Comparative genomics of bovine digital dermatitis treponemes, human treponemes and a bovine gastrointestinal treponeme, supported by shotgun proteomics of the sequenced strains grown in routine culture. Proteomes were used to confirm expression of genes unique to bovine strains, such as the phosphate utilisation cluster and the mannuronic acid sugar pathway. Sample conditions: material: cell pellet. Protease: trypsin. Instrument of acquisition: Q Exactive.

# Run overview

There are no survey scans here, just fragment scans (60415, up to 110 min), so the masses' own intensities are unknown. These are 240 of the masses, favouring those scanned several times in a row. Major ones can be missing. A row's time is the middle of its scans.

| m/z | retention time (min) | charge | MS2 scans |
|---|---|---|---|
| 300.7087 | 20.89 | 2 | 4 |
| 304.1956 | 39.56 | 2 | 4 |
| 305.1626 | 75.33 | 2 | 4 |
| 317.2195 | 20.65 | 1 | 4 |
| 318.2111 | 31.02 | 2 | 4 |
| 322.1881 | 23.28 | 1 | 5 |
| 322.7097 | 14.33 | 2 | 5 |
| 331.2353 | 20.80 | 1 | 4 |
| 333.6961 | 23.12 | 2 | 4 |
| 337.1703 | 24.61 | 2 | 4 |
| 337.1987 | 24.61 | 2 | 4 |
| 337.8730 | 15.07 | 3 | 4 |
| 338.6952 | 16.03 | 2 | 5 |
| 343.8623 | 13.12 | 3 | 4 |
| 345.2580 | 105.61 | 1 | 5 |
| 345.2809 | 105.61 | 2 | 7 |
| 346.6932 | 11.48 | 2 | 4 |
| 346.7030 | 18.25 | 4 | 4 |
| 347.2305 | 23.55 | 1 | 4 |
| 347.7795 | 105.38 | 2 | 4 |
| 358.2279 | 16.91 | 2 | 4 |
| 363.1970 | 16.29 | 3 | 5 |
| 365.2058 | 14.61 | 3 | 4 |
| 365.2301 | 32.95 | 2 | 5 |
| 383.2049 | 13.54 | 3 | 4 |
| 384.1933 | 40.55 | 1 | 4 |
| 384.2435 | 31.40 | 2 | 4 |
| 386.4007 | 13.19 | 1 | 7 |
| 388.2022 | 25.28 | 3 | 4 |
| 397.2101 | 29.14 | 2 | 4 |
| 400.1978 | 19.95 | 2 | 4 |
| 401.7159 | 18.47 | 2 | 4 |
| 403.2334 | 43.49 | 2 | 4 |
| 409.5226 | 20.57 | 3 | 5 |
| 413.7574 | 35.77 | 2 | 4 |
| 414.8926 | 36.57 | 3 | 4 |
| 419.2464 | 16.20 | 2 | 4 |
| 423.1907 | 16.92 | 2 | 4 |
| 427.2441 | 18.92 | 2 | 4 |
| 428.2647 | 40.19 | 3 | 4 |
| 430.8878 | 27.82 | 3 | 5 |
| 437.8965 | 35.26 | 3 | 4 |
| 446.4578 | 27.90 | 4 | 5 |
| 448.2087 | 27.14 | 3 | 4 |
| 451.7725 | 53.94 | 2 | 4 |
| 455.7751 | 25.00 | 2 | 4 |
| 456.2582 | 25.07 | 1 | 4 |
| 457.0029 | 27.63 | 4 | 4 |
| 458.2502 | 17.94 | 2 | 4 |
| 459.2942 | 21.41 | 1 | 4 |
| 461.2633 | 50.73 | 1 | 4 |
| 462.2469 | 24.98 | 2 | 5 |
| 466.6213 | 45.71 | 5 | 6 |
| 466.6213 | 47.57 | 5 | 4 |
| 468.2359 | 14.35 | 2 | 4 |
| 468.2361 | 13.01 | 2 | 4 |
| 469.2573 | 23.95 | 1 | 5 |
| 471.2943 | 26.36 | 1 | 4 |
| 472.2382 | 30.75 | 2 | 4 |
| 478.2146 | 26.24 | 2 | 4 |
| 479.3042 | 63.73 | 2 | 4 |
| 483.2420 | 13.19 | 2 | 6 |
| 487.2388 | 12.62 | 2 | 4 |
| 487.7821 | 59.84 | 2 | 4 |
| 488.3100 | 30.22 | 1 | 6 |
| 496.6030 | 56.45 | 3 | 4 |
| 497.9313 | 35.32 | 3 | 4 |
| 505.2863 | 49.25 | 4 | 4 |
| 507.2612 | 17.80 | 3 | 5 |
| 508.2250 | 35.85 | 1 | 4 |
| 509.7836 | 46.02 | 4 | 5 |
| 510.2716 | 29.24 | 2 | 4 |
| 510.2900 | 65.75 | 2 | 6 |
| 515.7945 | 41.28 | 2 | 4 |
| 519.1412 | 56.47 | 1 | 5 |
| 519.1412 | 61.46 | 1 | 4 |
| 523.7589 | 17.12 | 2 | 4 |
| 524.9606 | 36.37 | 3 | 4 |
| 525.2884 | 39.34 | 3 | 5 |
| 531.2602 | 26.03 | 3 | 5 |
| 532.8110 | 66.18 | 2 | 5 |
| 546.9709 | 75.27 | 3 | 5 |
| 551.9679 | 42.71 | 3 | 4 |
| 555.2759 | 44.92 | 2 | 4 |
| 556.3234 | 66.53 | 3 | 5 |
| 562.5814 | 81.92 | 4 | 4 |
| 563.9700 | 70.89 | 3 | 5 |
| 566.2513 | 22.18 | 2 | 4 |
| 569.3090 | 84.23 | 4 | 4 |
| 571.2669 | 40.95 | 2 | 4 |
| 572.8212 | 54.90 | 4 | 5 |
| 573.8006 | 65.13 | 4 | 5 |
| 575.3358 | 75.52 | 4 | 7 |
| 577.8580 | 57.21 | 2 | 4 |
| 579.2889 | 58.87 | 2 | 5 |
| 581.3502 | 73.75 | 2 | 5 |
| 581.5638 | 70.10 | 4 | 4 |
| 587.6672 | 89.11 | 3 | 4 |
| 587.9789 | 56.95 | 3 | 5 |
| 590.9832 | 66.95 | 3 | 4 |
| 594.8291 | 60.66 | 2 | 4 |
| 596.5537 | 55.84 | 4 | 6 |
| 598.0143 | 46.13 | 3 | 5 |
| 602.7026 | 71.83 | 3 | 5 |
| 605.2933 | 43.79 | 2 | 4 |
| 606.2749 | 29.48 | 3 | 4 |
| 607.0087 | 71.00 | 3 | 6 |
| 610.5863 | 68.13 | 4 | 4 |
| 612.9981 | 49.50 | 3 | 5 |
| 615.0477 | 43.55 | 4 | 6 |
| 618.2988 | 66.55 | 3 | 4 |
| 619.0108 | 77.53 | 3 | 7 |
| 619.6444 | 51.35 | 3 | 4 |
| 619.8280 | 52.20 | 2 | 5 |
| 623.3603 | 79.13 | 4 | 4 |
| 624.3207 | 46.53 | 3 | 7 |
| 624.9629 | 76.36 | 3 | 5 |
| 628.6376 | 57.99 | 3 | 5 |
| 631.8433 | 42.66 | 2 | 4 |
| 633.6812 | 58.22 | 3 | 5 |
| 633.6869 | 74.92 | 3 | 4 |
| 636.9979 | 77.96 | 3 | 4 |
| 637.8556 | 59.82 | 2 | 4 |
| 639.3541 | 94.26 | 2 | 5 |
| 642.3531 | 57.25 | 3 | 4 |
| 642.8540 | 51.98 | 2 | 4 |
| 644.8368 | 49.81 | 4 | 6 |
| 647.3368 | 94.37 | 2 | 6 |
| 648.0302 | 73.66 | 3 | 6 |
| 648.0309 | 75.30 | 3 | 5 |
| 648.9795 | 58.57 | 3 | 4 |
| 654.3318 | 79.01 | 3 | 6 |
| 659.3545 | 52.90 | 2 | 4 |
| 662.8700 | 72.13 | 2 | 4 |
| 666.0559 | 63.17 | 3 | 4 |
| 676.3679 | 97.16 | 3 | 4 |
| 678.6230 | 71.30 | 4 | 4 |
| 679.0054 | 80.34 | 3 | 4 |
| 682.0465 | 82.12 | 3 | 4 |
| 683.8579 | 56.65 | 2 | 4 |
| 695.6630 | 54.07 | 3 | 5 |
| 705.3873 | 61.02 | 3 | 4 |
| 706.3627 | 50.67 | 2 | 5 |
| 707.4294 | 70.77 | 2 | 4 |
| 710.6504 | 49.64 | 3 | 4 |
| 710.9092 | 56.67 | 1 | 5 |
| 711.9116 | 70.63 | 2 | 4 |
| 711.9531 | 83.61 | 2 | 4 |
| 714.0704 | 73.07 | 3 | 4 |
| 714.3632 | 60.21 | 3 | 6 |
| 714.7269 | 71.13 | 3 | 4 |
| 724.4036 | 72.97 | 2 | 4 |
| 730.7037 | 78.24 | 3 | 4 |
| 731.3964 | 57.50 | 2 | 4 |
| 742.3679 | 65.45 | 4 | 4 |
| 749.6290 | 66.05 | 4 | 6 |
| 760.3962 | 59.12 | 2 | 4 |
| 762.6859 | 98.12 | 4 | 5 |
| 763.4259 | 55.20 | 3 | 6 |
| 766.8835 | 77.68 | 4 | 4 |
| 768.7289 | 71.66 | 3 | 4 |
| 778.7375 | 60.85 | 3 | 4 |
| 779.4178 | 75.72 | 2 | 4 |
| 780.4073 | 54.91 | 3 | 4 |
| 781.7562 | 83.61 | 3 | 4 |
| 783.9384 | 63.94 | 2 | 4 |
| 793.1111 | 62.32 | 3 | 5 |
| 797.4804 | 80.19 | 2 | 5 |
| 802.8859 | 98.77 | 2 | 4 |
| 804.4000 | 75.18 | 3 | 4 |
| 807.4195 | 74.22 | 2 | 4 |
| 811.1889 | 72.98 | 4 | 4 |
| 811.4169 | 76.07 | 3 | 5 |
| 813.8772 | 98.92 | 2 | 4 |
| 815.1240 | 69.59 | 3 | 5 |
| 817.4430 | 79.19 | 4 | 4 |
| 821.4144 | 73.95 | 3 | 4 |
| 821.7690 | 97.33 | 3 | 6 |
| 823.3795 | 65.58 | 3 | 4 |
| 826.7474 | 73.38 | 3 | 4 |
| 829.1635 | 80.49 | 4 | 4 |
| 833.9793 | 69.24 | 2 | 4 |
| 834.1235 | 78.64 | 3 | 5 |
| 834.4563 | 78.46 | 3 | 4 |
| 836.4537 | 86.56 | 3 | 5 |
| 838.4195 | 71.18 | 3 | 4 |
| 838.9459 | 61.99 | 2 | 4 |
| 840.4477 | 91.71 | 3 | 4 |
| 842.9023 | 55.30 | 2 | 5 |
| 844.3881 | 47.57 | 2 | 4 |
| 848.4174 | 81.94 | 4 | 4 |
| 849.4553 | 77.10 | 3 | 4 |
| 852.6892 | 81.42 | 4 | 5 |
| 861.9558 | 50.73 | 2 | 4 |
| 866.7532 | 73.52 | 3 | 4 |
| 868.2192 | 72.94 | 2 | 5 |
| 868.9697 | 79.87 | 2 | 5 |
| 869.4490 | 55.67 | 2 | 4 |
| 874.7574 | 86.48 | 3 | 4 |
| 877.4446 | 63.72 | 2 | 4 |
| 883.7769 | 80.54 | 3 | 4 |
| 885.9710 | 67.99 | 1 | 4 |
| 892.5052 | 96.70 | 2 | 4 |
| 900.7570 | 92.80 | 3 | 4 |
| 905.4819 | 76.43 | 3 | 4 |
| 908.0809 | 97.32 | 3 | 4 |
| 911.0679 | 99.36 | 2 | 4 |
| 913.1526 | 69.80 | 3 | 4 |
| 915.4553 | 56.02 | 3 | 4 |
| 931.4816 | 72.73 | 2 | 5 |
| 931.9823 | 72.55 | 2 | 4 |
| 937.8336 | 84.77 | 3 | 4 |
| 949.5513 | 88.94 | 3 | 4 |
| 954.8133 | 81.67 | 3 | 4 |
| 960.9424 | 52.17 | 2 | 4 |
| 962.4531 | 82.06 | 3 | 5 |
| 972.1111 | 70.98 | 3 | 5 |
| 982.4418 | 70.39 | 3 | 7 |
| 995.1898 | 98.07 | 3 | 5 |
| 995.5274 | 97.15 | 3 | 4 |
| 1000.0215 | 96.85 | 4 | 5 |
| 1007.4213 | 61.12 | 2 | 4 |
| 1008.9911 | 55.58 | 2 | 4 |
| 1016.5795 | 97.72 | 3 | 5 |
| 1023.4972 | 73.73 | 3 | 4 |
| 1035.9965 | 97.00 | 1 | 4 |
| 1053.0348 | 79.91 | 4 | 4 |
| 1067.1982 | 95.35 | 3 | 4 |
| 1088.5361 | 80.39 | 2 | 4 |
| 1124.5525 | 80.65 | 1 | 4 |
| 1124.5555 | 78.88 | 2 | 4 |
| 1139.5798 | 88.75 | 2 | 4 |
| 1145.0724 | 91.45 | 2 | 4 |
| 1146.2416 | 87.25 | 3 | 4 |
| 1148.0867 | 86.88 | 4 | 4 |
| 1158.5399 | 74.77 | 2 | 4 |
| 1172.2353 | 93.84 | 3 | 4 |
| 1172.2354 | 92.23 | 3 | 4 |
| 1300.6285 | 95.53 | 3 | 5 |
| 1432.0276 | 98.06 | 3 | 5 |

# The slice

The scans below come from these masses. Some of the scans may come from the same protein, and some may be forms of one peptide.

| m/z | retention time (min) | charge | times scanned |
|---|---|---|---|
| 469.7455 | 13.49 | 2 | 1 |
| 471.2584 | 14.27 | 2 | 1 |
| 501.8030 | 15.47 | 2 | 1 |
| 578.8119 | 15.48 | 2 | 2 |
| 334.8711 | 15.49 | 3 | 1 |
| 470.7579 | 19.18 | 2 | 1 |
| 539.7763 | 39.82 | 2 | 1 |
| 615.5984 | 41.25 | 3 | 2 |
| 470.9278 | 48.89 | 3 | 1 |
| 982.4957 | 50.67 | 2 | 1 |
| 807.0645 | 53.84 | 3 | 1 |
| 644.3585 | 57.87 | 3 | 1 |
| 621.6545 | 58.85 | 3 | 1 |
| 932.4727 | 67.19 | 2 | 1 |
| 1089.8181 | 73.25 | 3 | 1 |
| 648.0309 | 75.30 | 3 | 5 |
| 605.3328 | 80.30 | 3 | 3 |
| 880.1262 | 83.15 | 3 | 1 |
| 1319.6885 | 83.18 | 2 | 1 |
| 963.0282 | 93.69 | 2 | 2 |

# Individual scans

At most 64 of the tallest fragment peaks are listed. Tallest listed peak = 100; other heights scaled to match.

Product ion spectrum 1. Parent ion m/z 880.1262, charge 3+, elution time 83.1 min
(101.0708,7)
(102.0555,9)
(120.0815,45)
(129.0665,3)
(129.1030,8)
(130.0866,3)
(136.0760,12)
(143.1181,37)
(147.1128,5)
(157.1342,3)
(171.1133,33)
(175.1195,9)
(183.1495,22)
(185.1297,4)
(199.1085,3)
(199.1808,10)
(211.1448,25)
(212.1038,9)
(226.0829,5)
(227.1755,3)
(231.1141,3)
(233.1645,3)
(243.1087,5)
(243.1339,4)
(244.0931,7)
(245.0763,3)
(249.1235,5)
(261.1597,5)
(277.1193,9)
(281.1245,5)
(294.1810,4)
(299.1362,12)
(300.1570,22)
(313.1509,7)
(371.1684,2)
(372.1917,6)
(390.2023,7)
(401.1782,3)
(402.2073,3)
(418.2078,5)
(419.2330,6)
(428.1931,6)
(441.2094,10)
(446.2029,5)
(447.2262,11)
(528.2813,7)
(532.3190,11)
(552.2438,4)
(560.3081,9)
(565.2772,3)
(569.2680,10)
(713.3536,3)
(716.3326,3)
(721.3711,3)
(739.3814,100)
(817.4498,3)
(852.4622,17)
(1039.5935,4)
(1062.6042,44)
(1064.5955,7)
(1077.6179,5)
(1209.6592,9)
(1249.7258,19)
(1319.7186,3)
Matched peaks: y1 +K = 147.1128 | y2 +F = 294.1810 | y4 +SF = 528.2813 | y6 +PN = 739.3814 | y7 +I = 852.4622 | y9 +PI = 1062.6042 | y10 +F = 1209.6592 | b2 +GI = 171.1133 | b3 +E = 300.1570 | b4 +F = 447.2262 | b5 +L = 560.3081 | y1-H2O = 129.1030 | y1-NH3 = 130.0866 | y5-NH3 2+ = 313.1509 | y6-H2O = 721.3711 | y11-H2O = 1319.7186 | a2 = 143.1181 | PI-CO internal = 183.1495 | PT internal = 199.1085 | II-CO internal = 199.1808 | PI internal = 211.1448 | PN internal = 212.1038 | II internal = 227.1755 | FL-CO internal = 233.1645 | NQ internal = 243.1087 | IE internal = 243.1339 | EF-CO internal = 249.1235 | FL internal = 261.1597 | EF internal = 277.1193 | PNS-H2O internal = 281.1245 | PNS internal = 299.1362 | NQQ internal = 371.1684 | IEF-H2O internal = 372.1917 | IEF internal = 390.2023 | PTNQ internal = 441.2094 | PNSF internal = 446.2029 | PTNQQ internal = 569.2680 | PTNQQF internal = 716.3326 | immonium Q = 101.0708 | immonium E = 102.0555 | immonium F = 120.0815
Candidate sequences: {"GIEFLVDSPTNQQFPIIPNSFFK": "99%"}

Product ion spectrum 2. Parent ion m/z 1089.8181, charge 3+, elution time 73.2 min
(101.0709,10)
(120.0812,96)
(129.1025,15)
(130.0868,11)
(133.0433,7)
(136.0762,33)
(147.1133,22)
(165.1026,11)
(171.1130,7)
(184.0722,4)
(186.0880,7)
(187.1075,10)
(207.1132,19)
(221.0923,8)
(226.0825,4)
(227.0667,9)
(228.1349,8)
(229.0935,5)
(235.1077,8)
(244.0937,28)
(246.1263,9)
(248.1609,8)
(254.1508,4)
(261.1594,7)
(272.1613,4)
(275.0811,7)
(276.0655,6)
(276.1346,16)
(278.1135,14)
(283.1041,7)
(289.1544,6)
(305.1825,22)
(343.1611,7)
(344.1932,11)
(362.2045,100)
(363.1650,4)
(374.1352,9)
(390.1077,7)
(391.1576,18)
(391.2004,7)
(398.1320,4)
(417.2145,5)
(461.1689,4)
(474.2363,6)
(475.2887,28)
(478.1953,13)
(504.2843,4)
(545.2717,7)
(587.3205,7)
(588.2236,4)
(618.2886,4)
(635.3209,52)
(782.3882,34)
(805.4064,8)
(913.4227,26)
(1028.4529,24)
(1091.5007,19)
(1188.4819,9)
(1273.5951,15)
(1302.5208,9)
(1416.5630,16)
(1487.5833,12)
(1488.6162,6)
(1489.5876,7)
Matched peaks: y1 +K = 147.1133 | y2 +T = 248.1609 | y3 +G = 305.1825 | y4 +G = 362.2045 | y5 +I = 475.2887 | y6 +C(cam) = 635.3209 | y7 +F = 782.3882 | y8 +M = 913.4227 | y9 +D = 1028.4529 | y10 +C(cam) = 1188.4819 | y11 +N = 1302.5208 | y12 +N = 1416.5630 | b2 +LG = 171.1130 | b4 +YG = 391.2004 | b5 +L = 504.2843 | b8 +TAE = 805.4064 | b11 +GND = 1091.5007 | y1-H2O = 129.1025 | y1-NH3 = 130.0868 | y4-H2O = 344.1932 | y6-NH3 = 618.2886 | b6-H2O = 587.3205 | b13-H2O = 1273.5951 | AN internal = 186.0880 | SF-CO internal = 207.1132 | GY internal = 221.0923 | IGG internal = 228.1349 | NN internal = 229.0935 | SF internal = 235.1077 | QD internal = 244.0937 | GLT-H2O internal = 254.1508 | GLT internal = 272.1613 | NC(cam) internal = 275.0811 | C(cam)D internal = 276.0655 | FQ internal = 276.1346 | GYG internal = 278.1135 | NDL internal = 343.1611 | SFQ internal = 363.1650 | NC(cam)D internal = 390.1077 | SFQD internal = 478.1953 | immonium Q = 101.0709 | immonium F = 120.0812 | immonium C(cam) = 133.0433 | immonium Y = 136.0762
Candidate sequences: {"LGYGLTAEGNDLSFQDVANNC(cam)DMFC(cam)IGGTK": "99%"}

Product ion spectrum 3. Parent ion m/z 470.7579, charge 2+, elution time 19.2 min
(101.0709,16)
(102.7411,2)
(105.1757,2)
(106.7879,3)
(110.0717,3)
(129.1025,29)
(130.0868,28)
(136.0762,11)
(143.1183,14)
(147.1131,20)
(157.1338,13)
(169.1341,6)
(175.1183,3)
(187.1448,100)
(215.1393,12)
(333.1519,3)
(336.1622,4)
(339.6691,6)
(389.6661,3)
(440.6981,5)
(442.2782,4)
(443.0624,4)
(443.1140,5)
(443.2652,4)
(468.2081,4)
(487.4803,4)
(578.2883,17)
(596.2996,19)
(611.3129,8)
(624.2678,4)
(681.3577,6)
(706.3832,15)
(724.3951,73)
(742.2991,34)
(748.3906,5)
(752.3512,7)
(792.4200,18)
Matched peaks: -
Candidate sequences: unidentified

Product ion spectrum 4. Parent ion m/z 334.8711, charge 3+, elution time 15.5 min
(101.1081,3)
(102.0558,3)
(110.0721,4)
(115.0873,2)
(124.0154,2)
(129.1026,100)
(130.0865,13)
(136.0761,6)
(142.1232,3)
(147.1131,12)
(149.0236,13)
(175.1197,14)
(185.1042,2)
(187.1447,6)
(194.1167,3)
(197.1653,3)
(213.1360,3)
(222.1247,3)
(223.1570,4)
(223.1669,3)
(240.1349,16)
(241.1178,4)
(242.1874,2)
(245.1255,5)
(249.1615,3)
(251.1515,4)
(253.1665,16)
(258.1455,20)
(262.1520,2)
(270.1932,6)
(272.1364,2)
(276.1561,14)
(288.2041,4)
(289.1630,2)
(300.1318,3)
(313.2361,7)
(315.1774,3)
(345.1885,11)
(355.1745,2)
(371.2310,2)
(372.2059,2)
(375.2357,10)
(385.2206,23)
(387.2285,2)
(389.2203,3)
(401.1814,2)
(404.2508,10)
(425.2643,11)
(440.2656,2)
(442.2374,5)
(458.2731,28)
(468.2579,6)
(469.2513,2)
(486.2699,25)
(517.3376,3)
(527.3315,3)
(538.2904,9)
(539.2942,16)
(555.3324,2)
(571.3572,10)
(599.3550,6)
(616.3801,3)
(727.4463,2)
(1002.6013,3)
Matched peaks: y1 +K = 147.1131 | y2 +E = 276.1561 | y3 +K = 404.2508 | y4 +L = 517.3376 | b2 +IR = 270.1932 | b3 +D = 385.2206 | b4 +T = 486.2699 | b5 +L = 599.3550 | b6 +K = 727.4463 | y1-H2O = 129.1026 | y1-NH3 = 130.0865 | y2-H2O = 258.1455 | y3-NH3 = 387.2285 | y3-NH3 2+ = 194.1167 | b2-NH3 = 253.1665 | b4-H2O = 468.2579 | a4 = 458.2731 | a5 = 571.3572 | precursor = 1002.6013 | LKE internal = 371.2310 | immonium K = 101.1081 | immonium E = 102.0558
Candidate sequences: {"IRDTLKEK": "99%"}

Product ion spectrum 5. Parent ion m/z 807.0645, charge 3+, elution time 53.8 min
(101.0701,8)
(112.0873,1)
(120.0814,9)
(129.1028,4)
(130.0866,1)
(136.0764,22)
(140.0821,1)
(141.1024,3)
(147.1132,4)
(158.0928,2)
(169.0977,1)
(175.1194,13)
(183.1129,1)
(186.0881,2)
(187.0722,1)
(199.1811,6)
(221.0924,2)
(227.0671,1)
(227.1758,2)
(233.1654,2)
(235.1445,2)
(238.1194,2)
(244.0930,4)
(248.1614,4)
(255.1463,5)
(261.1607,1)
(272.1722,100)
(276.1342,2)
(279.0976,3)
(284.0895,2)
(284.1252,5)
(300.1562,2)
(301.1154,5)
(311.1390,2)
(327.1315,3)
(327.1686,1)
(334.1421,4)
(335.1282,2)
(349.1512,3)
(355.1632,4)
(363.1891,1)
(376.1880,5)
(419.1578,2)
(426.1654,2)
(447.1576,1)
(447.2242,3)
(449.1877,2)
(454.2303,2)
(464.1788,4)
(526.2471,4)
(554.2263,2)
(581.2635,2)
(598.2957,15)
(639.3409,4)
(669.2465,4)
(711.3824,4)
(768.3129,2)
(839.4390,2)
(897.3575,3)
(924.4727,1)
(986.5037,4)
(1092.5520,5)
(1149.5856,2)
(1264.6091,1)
Matched peaks: -
Candidate sequences: no peptide assigned
Several fragments fit a peptide of similar m/z: YGQDYFQIPNDPR/2 at m/z 806.88, with y1 = 175.1194 | b2 = 221.0924 | y2 = 272.1722 | b3 = 349.1512 | b4 = 464.1788 | y5 = 598.2957 | y6 = 711.3824 | y7 = 839.4390 | y8 = 986.5037

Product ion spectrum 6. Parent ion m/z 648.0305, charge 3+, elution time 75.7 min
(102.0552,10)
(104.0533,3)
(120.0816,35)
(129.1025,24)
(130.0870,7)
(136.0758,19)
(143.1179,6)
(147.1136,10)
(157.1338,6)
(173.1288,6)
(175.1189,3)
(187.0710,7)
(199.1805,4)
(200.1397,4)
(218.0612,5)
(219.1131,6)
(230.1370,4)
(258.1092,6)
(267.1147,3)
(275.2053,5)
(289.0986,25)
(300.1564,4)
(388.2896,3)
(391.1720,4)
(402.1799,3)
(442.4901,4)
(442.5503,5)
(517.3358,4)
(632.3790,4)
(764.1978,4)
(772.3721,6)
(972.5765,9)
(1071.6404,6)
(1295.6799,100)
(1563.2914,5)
Matched peaks: y1 +K = 147.1136 | y2 +K = 275.2053 | y3 +L = 388.2896 | y4 +E = 517.3358 | y8 = 972.5765 | y9 +V = 1071.6404 | b2 +C(cam)G = 218.0612 | b3 +A = 289.0986 | b4 +L = 402.1799 | b8 = 772.3721 | y1-H2O = 129.1025 | y1-NH3 = 130.0870 | GEA internal = 258.1092 | LGE internal = 300.1564 | immonium E = 102.0552
Candidate sequences: {"C(cam)GALLGEAVVILNDELKK": "99%"}

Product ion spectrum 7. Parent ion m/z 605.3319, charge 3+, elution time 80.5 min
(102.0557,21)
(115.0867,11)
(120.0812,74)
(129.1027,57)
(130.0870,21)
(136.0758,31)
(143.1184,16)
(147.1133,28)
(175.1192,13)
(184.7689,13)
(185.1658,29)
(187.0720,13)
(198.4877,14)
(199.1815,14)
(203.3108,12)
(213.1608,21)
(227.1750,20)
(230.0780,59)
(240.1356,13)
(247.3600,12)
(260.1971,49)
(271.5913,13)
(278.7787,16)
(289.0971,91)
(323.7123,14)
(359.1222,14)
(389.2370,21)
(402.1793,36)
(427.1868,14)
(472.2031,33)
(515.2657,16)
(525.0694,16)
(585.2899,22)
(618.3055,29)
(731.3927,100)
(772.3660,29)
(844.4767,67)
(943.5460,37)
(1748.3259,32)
Against scan 6, the neutral mass is about 128.10 Da lighter. Recurring here: that scan's b3, b4, b8 and y1. Shifted by that mass: that scan's y3 to 260.1971 (y2 here), y4 to 389.2370 (y3 here), y8 to 844.4767 (y7 here), y9 to 943.5460 (y8 here).
Matched peaks: y1 +K = 147.1133 | y2 +L = 260.1971 | y3 +E = 389.2370 | y5 +ND = 618.3055 | y6 +L = 731.3927 | y7 +I = 844.4767 | y8 +V = 943.5460 | b3 +C(cam)GA = 289.0971 | b4 +L = 402.1793 | b5 +L = 515.2657 | b8 +GEA = 772.3660 | y1-H2O = 129.1027 | y1-NH3 = 130.0870 | VI-CO internal = 185.1658 | GE internal = 187.0720 | LL-CO internal = 199.1815 | VI internal = 213.1608 | LL internal = 227.1750 | ND internal = 230.0780 | NDE internal = 359.1222 | LNDE internal = 472.2031 | immonium E = 102.0557
Candidate sequences: {"C(cam)GALLGEAVVILNDELK": "99%"}

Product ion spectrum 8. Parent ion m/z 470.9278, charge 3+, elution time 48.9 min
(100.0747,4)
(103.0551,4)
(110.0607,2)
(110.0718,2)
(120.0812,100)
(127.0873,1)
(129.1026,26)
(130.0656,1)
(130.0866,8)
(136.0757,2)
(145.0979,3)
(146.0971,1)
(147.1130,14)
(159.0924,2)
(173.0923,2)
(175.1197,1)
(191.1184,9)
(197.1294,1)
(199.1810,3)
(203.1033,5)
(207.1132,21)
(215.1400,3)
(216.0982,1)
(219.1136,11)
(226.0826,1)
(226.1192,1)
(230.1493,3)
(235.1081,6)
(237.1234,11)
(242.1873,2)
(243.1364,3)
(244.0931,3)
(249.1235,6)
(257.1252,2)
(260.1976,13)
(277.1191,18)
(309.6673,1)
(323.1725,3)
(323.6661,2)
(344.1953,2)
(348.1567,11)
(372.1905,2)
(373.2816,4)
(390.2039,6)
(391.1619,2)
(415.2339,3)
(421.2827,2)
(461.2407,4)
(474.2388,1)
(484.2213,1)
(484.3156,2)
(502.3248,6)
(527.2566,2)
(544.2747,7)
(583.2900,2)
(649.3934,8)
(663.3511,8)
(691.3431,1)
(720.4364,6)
Matched peaks: y1 +K = 147.1130 | y2 +I = 260.1976 | y3 +I = 373.2816 | y4 +E = 502.3248 | y5 +F = 649.3934 | y6 +A = 720.4364 | b2 +AT = 173.0923 | b4 +KN = 415.2339 | b5 +E = 544.2747 | b6 +F = 691.3431 | y1-H2O = 129.1026 | y1-NH3 = 130.0866 | y2-H2O = 242.1873 | y4-H2O = 484.3156 | a2 = 145.0979 | a6 = 663.3511 | FA-CO internal = 191.1184 | EI-CO internal = 215.1400 | NE-CO internal = 216.0982 | FA internal = 219.1136 | NE-H2O internal = 226.0826 | TK internal = 230.1493 | EI internal = 243.1364 | NE internal = 244.0931 | EF-CO internal = 249.1235 | EF internal = 277.1191 | TKN internal = 344.1953 | EFA internal = 348.1567 | KNE internal = 372.1905 | FEI internal = 390.2039 | NEF internal = 391.1619 | AFEI internal = 461.2407 | immonium F = 120.0812
Candidate sequences: {"ATKNEFAFEIIK": "99%"}

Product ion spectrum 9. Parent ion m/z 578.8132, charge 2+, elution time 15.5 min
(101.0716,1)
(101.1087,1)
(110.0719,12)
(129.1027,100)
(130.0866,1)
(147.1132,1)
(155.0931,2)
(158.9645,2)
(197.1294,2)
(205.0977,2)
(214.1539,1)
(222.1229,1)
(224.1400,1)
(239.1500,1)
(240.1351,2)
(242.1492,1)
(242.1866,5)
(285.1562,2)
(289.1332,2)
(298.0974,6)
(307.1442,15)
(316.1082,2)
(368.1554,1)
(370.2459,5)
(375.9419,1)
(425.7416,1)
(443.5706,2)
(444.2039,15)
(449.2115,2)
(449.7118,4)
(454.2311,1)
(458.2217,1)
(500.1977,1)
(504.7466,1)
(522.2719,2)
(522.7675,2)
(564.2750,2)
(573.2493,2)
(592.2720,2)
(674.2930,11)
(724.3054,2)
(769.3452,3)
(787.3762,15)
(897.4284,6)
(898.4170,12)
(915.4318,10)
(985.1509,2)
Matched peaks: y1 +K = 147.1132 | y2 +C(cam) = 307.1442 | y3 +H = 444.2039 | y4 +E = 573.2493 | y5 +T = 674.2930 | y6 +L = 787.3762 | y7 +Q = 915.4318 | y7 2+ = 458.2217 | y8 2+ +K = 522.2719 | b2 +IK = 242.1866 | b3 +Q = 370.2459 | b7 2+ = 425.7416 | y1-H2O = 129.1027 | y1-NH3 = 130.0866 | y2-H2O = 289.1332 | y7-H2O = 897.4284 | y7-NH3 = 898.4170 | y7-H2O 2+ = 449.2115 | y7-NH3 2+ = 449.7118 | QL-CO internal = 214.1539 | QL internal = 242.1492 | HC(cam) internal = 298.0974 | TEH internal = 368.1554 | immonium Q = 101.0716 | immonium K = 101.1087 | immonium H = 110.0719
Candidate sequences: {"IKQLTEHC(cam)K": "99%"}

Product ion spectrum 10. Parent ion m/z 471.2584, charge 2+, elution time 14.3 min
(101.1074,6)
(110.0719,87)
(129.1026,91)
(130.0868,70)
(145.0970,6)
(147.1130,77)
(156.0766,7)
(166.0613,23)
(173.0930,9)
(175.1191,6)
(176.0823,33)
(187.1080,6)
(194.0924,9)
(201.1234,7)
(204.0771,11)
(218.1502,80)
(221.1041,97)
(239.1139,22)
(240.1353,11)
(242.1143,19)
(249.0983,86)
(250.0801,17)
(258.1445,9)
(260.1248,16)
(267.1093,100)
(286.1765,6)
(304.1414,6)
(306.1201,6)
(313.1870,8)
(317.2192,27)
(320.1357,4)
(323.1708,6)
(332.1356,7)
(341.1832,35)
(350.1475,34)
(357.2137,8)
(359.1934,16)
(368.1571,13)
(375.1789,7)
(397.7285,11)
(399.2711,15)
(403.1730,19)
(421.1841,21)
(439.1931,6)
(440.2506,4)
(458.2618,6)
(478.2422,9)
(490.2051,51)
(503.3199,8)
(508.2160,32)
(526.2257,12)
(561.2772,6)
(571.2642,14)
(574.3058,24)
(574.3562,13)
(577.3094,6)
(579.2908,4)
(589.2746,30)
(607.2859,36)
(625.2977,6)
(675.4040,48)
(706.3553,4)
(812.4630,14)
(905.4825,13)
Matched peaks: y1 +K = 147.1130 | y2 +A = 218.1502 | y3 +V = 317.2192 | y5 +SV = 503.3199 | y6 +A = 574.3562 | y7 +T = 675.4040 | y8 +H = 812.4630 | b2 +EH = 267.1093 | b3 +T = 368.1571 | b4 +A = 439.1931 | b5 +S = 526.2257 | b6 +V = 625.2977 | y1-H2O = 129.1026 | y1-NH3 = 130.0868 | y2-NH3 = 201.1234 | y8-H2O 2+ = 397.7285 | b2-H2O = 249.0983 | b3-H2O = 350.1475 | b4-H2O = 421.1841 | b5-H2O = 508.2160 | b6-H2O = 607.2859 | b7-H2O = 706.3553 | a2 = 239.1139 | TA-CO internal = 145.0970 | TA internal = 173.0930 | SV internal = 187.1080 | ASV-H2O internal = 240.1353 | TAS-H2O internal = 242.1143 | ASV internal = 258.1445 | TAS internal = 260.1248 | SVV internal = 286.1765 | ASVV internal = 357.2137 | TASV internal = 359.1934 | immonium K = 101.1074 | immonium H = 110.0719
Candidate sequences: {"EHTASVVAK": "99%"}

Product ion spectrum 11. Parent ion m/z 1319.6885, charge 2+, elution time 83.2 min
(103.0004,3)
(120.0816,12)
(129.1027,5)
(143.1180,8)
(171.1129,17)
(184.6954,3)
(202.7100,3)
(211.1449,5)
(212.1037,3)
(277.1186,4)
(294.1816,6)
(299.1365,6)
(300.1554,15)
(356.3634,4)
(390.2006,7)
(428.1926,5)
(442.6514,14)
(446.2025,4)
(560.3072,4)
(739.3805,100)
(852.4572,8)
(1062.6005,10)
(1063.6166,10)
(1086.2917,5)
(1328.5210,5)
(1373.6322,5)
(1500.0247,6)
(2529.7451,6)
Same neutral mass as scan 1, at another charge and at about the same time. The peaks in common include scan 1's b2, b3, b5, y2, y6, y7 and y9.
Matched peaks: y2 +FK = 294.1816 | y6 = 739.3805 | y7 +I = 852.4572 | y9 +PI = 1062.6005 | b2 +GI = 171.1129 | b3 +E = 300.1554 | b5 +FL = 560.3072 | y1-H2O = 129.1027 | a2 = 143.1180 | PI internal = 211.1449 | PN internal = 212.1037 | EF internal = 277.1186 | PNS internal = 299.1365 | IEF internal = 390.2006 | PNSF internal = 446.2025 | immonium F = 120.0816
Candidate sequences: {"GIEFLVDSPTNQQFPIIPNSFFK": "90%"}

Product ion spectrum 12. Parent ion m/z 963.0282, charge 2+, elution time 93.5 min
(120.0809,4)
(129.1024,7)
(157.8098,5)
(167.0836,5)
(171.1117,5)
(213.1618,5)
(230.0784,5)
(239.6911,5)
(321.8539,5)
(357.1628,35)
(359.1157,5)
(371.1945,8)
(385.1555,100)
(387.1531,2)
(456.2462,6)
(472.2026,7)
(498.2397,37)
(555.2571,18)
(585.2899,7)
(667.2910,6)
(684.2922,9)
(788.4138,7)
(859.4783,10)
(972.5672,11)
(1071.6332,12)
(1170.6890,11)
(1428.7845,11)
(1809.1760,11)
Matched peaks: y7 = 859.4783 | y8 +I = 972.5672 | y9 +V = 1071.6332 | y10 +V = 1170.6890 | b4 = 385.1555 | b5 +L = 498.2397 | b6 +G = 555.2571 | b7 +E = 684.2922 | y1-H2O = 129.1024 | LG internal = 171.1117 | NDE internal = 359.1157 | LNDE internal = 472.2026
Candidate sequences: {"C(pyrocam)GALLGEAVVILNDELKK": "35%"}

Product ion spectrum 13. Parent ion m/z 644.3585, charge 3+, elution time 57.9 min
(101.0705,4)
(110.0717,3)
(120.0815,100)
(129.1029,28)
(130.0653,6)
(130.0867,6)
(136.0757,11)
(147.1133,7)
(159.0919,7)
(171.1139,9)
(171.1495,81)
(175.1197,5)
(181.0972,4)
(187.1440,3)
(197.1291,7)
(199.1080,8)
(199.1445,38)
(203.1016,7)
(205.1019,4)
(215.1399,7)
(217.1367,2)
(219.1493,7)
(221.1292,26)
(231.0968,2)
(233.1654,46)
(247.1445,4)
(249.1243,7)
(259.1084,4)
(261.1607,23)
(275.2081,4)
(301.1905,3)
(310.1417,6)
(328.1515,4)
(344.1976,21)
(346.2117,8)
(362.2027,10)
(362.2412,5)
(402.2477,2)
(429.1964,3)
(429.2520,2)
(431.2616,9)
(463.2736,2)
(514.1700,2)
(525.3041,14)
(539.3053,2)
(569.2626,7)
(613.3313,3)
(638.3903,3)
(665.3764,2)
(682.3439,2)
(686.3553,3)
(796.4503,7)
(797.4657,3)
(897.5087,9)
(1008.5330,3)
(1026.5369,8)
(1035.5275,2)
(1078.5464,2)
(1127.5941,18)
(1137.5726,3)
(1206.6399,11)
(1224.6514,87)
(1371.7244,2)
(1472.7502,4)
Matched peaks: y1 +K = 147.1133 | y2 +K = 275.2081 | y3 +S = 362.2412 | y4 +Y = 525.3041 | y5 +I = 638.3903 | y7 +GT = 796.4503 | y8 +T = 897.5087 | y9 +E = 1026.5369 | y10 +T = 1127.5941 | y11 +P = 1224.6514 | y12 +F = 1371.7244 | y12 2+ = 686.3553 | y13 +T = 1472.7502 | b2 +VV = 199.1445 | b3 +F = 346.2117 | y1-H2O = 129.1029 | y1-NH3 = 130.0867 | y9-H2O = 1008.5330 | y11-H2O = 1206.6399 | a2 = 171.1495 | PT-CO internal = 171.1139 | PT-H2O internal = 181.0972 | IT-CO internal = 187.1440 | IT-H2O internal = 197.1291 | PT internal = 199.1080 | TE-CO internal = 203.1016 | IT internal = 215.1399 | VF-CO internal = 219.1493 | TF-CO internal = 221.1292 | TE internal = 231.0968 | FI-CO internal = 233.1654 | VF internal = 247.1445 | TF internal = 249.1243 | FI internal = 261.1607 | PTE-H2O internal = 310.1417 | PTE internal = 328.1515 | PTET internal = 429.1964 | immonium F = 120.0815 | immonium Y = 136.0757
Candidate sequences: {"VVFITFPTETGTIYSKK": "99%"}

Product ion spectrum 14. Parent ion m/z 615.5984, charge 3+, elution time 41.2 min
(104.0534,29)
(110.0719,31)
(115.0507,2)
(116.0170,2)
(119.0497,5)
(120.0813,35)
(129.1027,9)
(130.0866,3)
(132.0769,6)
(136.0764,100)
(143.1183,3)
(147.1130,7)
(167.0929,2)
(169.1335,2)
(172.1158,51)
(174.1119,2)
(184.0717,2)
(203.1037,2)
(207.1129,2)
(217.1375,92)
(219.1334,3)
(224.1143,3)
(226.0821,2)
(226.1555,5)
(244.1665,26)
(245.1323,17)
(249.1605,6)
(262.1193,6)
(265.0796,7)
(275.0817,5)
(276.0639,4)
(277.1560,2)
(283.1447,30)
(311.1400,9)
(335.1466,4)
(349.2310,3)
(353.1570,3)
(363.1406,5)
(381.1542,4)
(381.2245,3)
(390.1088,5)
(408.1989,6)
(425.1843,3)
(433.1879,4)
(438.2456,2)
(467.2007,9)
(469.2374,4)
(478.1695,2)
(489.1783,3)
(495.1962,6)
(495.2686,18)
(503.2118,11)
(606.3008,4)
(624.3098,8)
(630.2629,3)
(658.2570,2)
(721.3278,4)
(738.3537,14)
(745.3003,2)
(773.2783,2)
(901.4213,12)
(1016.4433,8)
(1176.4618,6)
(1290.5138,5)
Matched peaks: y1 +K = 147.1130 | y2 +P = 244.1665 | y3 +H = 381.2245 | y4 +G = 438.2456 | y5 +G = 495.2686 | y6 +E = 624.3098 | y7 +N = 738.3537 | y8 +Y = 901.4213 | y9 +D = 1016.4433 | y11 +NC(cam) = 1290.5138 | b2 +MI = 245.1323 | b3 +Y = 408.1989 | y1-H2O = 129.1027 | y1-NH3 = 130.0866 | y2-H2O = 226.1555 | y6-H2O = 606.3008 | y7-NH3 = 721.3278 | a2 = 217.1375 | GG internal = 115.0507 | IY-CO internal = 249.1605 | FN internal = 262.1193 | NC(cam) internal = 275.0817 | C(cam)D internal = 276.0639 | IY internal = 277.1560 | YF-CO internal = 283.1447 | YF internal = 311.1400 | EGGH internal = 381.1542 | NC(cam)D internal = 390.1088 | YFN internal = 425.1843 | immonium M = 104.0534 | immonium H = 110.0719 | immonium F = 120.0813 | immonium Y = 136.0764
Candidate sequences: {"MIYFNC(cam)DYNEGGHPK": "99%"}

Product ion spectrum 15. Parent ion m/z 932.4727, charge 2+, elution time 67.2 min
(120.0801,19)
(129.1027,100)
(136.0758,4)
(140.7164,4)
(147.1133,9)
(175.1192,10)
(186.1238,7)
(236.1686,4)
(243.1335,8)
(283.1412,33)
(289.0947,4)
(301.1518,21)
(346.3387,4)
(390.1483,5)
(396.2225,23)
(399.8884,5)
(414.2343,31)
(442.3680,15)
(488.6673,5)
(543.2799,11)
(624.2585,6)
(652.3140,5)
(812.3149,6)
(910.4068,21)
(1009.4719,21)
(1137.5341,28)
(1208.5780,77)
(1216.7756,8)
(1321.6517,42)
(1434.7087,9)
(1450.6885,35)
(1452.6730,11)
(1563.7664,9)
Matched peaks: y1 +R = 175.1192 | y5 = 652.3140 | y7 +EE = 910.4068 | y8 +V = 1009.4719 | y9 +Q = 1137.5341 | y10 +A = 1208.5780 | y11 +L = 1321.6517 | y12 +E = 1450.6885 | y13 +I = 1563.7664 | b3 +N(deam)GK = 301.1518 | b4 +I = 414.2343 | b5 +E = 543.2799 | b3-H2O = 283.1412 | b4-H2O = 396.2225 | GK internal = 186.1238 | IE internal = 243.1335 | immonium F = 120.0801
Candidate sequences: {"N(deam)GKIELAQVEEFMQAR": "95%"}

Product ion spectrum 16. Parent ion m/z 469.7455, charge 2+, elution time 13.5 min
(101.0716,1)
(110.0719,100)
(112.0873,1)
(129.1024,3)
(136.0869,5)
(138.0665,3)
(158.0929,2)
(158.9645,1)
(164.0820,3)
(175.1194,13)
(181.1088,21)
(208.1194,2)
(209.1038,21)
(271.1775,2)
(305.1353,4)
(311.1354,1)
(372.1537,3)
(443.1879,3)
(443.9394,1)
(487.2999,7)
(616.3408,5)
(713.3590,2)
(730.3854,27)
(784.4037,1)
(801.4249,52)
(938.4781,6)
Matched peaks: y1 +R = 175.1194 | y4 +QAI = 487.2999 | y5 +E = 616.3408 | y6 +N = 730.3854 | y7 +A = 801.4249 | b2 +HA = 209.1038 | y1-NH3 = 158.0929 | y2-NH3 = 271.1775 | y6-NH3 = 713.3590 | y7-NH3 = 784.4037 | b3-H2O = 305.1353 | a2 = 181.1088 | precursor = 938.4781 | NEQ internal = 372.1537 | ANEQ internal = 443.1879 | immonium Q = 101.0716 | immonium H = 110.0719 | immonium R-NH3 = 112.0873
Candidate sequences: {"HANEQAIR": "99%"}

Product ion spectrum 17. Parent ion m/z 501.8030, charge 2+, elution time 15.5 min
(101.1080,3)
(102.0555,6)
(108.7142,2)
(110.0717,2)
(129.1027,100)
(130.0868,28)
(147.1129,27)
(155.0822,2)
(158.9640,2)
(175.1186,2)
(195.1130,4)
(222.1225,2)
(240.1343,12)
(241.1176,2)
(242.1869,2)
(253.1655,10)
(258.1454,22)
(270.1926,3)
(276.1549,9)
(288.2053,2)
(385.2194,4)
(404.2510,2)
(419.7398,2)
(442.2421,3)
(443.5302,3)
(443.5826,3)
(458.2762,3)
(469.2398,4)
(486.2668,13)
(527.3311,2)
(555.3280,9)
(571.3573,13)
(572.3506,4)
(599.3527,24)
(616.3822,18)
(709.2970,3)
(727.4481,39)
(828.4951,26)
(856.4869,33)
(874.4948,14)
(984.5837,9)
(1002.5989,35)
The same neutral mass as scan 4, at another charge and at about the same time. Recurring here: scan 4's b2, b3, b4, b5, b6, y1, y2 and y3.
Matched peaks: y1 +K = 147.1129 | y2 +E = 276.1549 | y3 +K = 404.2510 | b2 +IR = 270.1926 | b3 +D = 385.2194 | b4 +T = 486.2668 | b5 +L = 599.3527 | b6 +K = 727.4481 | b7 +E = 856.4869 | y1-H2O = 129.1027 | y1-NH3 = 130.0868 | y2-H2O = 258.1454 | b2-NH3 = 253.1655 | b4-NH3 = 469.2398 | b7-H2O 2+ = 419.7398 | a5 = 571.3573 | a7 = 828.4951 | precursor = 1002.5989 | LK internal = 242.1869 | immonium K = 101.1080 | immonium E = 102.0555
Candidate sequences: {"IRDTLKEK": "99%"}

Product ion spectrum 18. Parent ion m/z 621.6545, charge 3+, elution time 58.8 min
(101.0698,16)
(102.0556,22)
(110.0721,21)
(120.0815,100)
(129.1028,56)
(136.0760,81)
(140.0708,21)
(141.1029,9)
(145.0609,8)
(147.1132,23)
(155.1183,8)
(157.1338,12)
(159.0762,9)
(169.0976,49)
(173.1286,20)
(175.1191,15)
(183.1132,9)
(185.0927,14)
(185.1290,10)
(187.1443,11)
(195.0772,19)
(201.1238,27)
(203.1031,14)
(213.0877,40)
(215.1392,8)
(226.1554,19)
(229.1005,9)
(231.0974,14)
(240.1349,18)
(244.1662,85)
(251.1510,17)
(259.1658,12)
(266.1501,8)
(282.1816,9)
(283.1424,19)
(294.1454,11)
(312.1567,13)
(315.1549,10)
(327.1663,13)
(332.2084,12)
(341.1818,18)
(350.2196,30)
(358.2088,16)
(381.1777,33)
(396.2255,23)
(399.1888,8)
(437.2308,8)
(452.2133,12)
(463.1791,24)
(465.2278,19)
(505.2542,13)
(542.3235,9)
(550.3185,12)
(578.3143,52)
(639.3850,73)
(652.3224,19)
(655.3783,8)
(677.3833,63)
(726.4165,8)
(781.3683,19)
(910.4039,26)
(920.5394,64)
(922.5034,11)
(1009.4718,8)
Compared with scan 15, the neutral mass is about 0.99 Da lighter. Recurring here: scan 15's y1, y5, y7 and y8.
Matched peaks: y1 +R = 175.1191 | y4 +MQA = 505.2542 | y5 +F = 652.3224 | y6 +E = 781.3683 | y7 +E = 910.4039 | y8 +V = 1009.4718 | b6 = 655.3783 | b7 +A = 726.4165 | b3-NH3 = 283.1424 | b4-NH3 = 396.2255 | immonium Q = 101.0698 | immonium E = 102.0556 | immonium F = 120.0815
Candidate sequences: {"NGKIELAQVEEFMQAR": "98%"}

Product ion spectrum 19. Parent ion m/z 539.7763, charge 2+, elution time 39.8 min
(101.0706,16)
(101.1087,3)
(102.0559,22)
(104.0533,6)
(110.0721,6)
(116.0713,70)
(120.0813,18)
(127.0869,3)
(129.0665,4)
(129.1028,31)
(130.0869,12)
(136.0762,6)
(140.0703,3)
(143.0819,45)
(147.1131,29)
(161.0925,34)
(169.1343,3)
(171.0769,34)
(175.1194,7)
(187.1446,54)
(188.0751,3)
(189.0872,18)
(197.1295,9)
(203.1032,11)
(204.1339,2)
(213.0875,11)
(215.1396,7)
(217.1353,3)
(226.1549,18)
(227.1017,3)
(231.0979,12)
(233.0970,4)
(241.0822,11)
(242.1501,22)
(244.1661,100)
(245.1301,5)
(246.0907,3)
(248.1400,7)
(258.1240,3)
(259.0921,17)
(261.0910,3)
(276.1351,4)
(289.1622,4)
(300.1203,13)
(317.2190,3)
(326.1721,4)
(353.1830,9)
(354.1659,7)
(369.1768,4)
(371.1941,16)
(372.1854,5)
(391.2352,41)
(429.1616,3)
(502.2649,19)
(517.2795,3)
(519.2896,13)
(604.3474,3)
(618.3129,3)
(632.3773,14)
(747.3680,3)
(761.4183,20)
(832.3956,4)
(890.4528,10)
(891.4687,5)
Matched peaks: y1 +K = 147.1131 | y2 +P = 244.1661 | y3 +F = 391.2352 | y4 +Q = 519.2896 | y5 +I = 632.3773 | y6 +E = 761.4183 | b2 +ST = 189.0872 | y1-H2O = 129.1028 | y1-NH3 = 130.0869 | y2-H2O = 226.1549 | y4-NH3 = 502.2649 | b2-H2O = 171.0769 | b3-H2O = 300.1203 | b4-H2O = 429.1616 | a2 = 161.0925 | TE-CO internal = 203.1032 | TE-H2O internal = 213.0875 | FP-CO internal = 217.1353 | TE internal = 231.0979 | EE-H2O internal = 241.0822 | IQ internal = 242.1501 | FP internal = 245.1301 | QF-CO internal = 248.1400 | EE internal = 259.0921 | QF internal = 276.1351 | EIQ-H2O internal = 353.1830 | EIQ internal = 371.1941 | immonium Q = 101.0706 | immonium K = 101.1087 | immonium E = 102.0559 | immonium F = 120.0813
Candidate sequences: {"STEEIQFPK": "99%"}

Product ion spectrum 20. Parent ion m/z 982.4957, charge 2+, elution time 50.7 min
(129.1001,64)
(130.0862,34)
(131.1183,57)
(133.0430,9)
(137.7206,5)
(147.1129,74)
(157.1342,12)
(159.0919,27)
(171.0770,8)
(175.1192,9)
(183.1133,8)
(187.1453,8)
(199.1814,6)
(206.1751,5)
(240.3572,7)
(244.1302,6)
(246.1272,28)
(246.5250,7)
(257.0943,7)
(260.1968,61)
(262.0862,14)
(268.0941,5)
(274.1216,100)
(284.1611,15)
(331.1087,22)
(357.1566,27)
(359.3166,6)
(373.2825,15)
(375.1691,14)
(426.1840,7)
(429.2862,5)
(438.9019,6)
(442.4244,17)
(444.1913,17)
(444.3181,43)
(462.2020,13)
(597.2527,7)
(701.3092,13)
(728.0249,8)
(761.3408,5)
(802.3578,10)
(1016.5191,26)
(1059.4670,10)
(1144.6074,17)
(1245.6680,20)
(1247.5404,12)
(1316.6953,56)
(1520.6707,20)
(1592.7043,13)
Matched peaks: y1 +K = 147.1129 | y2 +I = 260.1968 | y3 +L = 373.2825 | y4 +A = 444.3181 | y9 = 1016.5191 | y11 +TK = 1245.6680 | y12 +A = 1316.6953 | b2 +IC(cam) = 274.1216 | b3 +T = 375.1691 | b4 +S = 462.2020 | b13 = 1520.6707 | y1-NH3 = 130.0862 | b3-H2O = 357.1566 | b4-H2O = 444.1913 | b6-H2O = 701.3092 | b7-H2O = 802.3578 | a2 = 246.1272 | KD internal = 244.1302 | C(cam)T internal = 262.0862 | immonium C(cam) = 133.0430 | immonium W = 159.0919
Candidate sequences: {"IC(cam)TSWATKDENVDALIK": "99%"}

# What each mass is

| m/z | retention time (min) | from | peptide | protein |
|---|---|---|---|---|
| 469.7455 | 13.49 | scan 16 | HANEQAIR | Aminotransferase class V-fold PLP-dependent enzyme (A0A0B7GV82) |
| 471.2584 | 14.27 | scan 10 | EHTASVVAK | rpsO |
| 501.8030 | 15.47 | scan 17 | IRDTLKEK | Aminotransferase class V-fold PLP-dependent enzyme (A0A0B7GV82) |
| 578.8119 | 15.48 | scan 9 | IKQLTEHC(cam)K | rpsO |
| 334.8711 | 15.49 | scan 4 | IRDTLKEK | Aminotransferase class V-fold PLP-dependent enzyme (A0A0B7GV82) |
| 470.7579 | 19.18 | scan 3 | not assigned | - |
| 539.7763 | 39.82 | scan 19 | STEEIQFPK | Ascorbate-specific PTS system EIIC component (A0A0B7GXV0) |
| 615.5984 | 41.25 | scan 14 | MIYFNC(cam)DYNEGGHPK | Aminotransferase class V-fold PLP-dependent enzyme (A0A0B7GV82) |
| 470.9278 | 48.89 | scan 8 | ATKNEFAFEIIK | Aminotransferase class V-fold PLP-dependent enzyme (A0A0B7GV82) |
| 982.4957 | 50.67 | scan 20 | IC(cam)TSWATKDENVDALIK | Aminotransferase class V-fold PLP-dependent enzyme (A0A0B7GV82) |
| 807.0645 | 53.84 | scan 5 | not assigned | - |
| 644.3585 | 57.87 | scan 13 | VVFITFPTETGTIYSKK | Aminotransferase class V-fold PLP-dependent enzyme (A0A0B7GV82) |
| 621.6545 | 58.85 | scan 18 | NGKIELAQVEEFMQAR | Aminotransferase class V-fold PLP-dependent enzyme (A0A0B7GV82) |
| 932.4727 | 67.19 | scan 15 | N(deam)GKIELAQVEEFMQAR | Aminotransferase class V-fold PLP-dependent enzyme (A0A0B7GV82) |
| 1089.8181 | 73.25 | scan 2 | LGYGLTAEGNDLSFQDVANNC(cam)DMFC(cam)IGGTK | Aminotransferase class V-fold PLP-dependent enzyme (A0A0B7GV82) |
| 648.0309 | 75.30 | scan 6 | C(cam)GALLGEAVVILNDELKK | Aminotransferase class V-fold PLP-dependent enzyme (A0A0B7GV82) |
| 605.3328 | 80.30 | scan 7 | C(cam)GALLGEAVVILNDELK | Aminotransferase class V-fold PLP-dependent enzyme (A0A0B7GV82) |
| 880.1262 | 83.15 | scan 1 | GIEFLVDSPTNQQFPIIPNSFFK | Aminotransferase class V-fold PLP-dependent enzyme (A0A0B7GV82) |
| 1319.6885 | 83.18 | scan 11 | GIEFLVDSPTNQQFPIIPNSFFK | Aminotransferase class V-fold PLP-dependent enzyme (A0A0B7GV82) |
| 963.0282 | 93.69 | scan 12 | C(pyrocam)GALLGEAVVILNDELKK (only a guess) | Aminotransferase class V-fold PLP-dependent enzyme (A0A0B7GV82), if the peptide is right |

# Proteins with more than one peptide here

- Scans 1, 2, 4, 6, 7, 8, 11, 13, 14, 15, 16, 17, 18 and 20: 11 peptides of Aminotransferase class V-fold PLP-dependent enzyme (FUT82_07715, A0A0B7GV82, Treponema phagedenis). These scans cover residues 1-15, 109-124, 138-154, 177-224, 262-312 and 323-339 of its 345 residues. Scan 12 may belong here too.
- Scans 9 and 10: 2 peptides of Small ribosomal subunit protein uS15 (rpsO, A0A0B7GVZ7, Treponema phagedenis). These scans cover residues 6-14 and 36-44 of its 89 residues.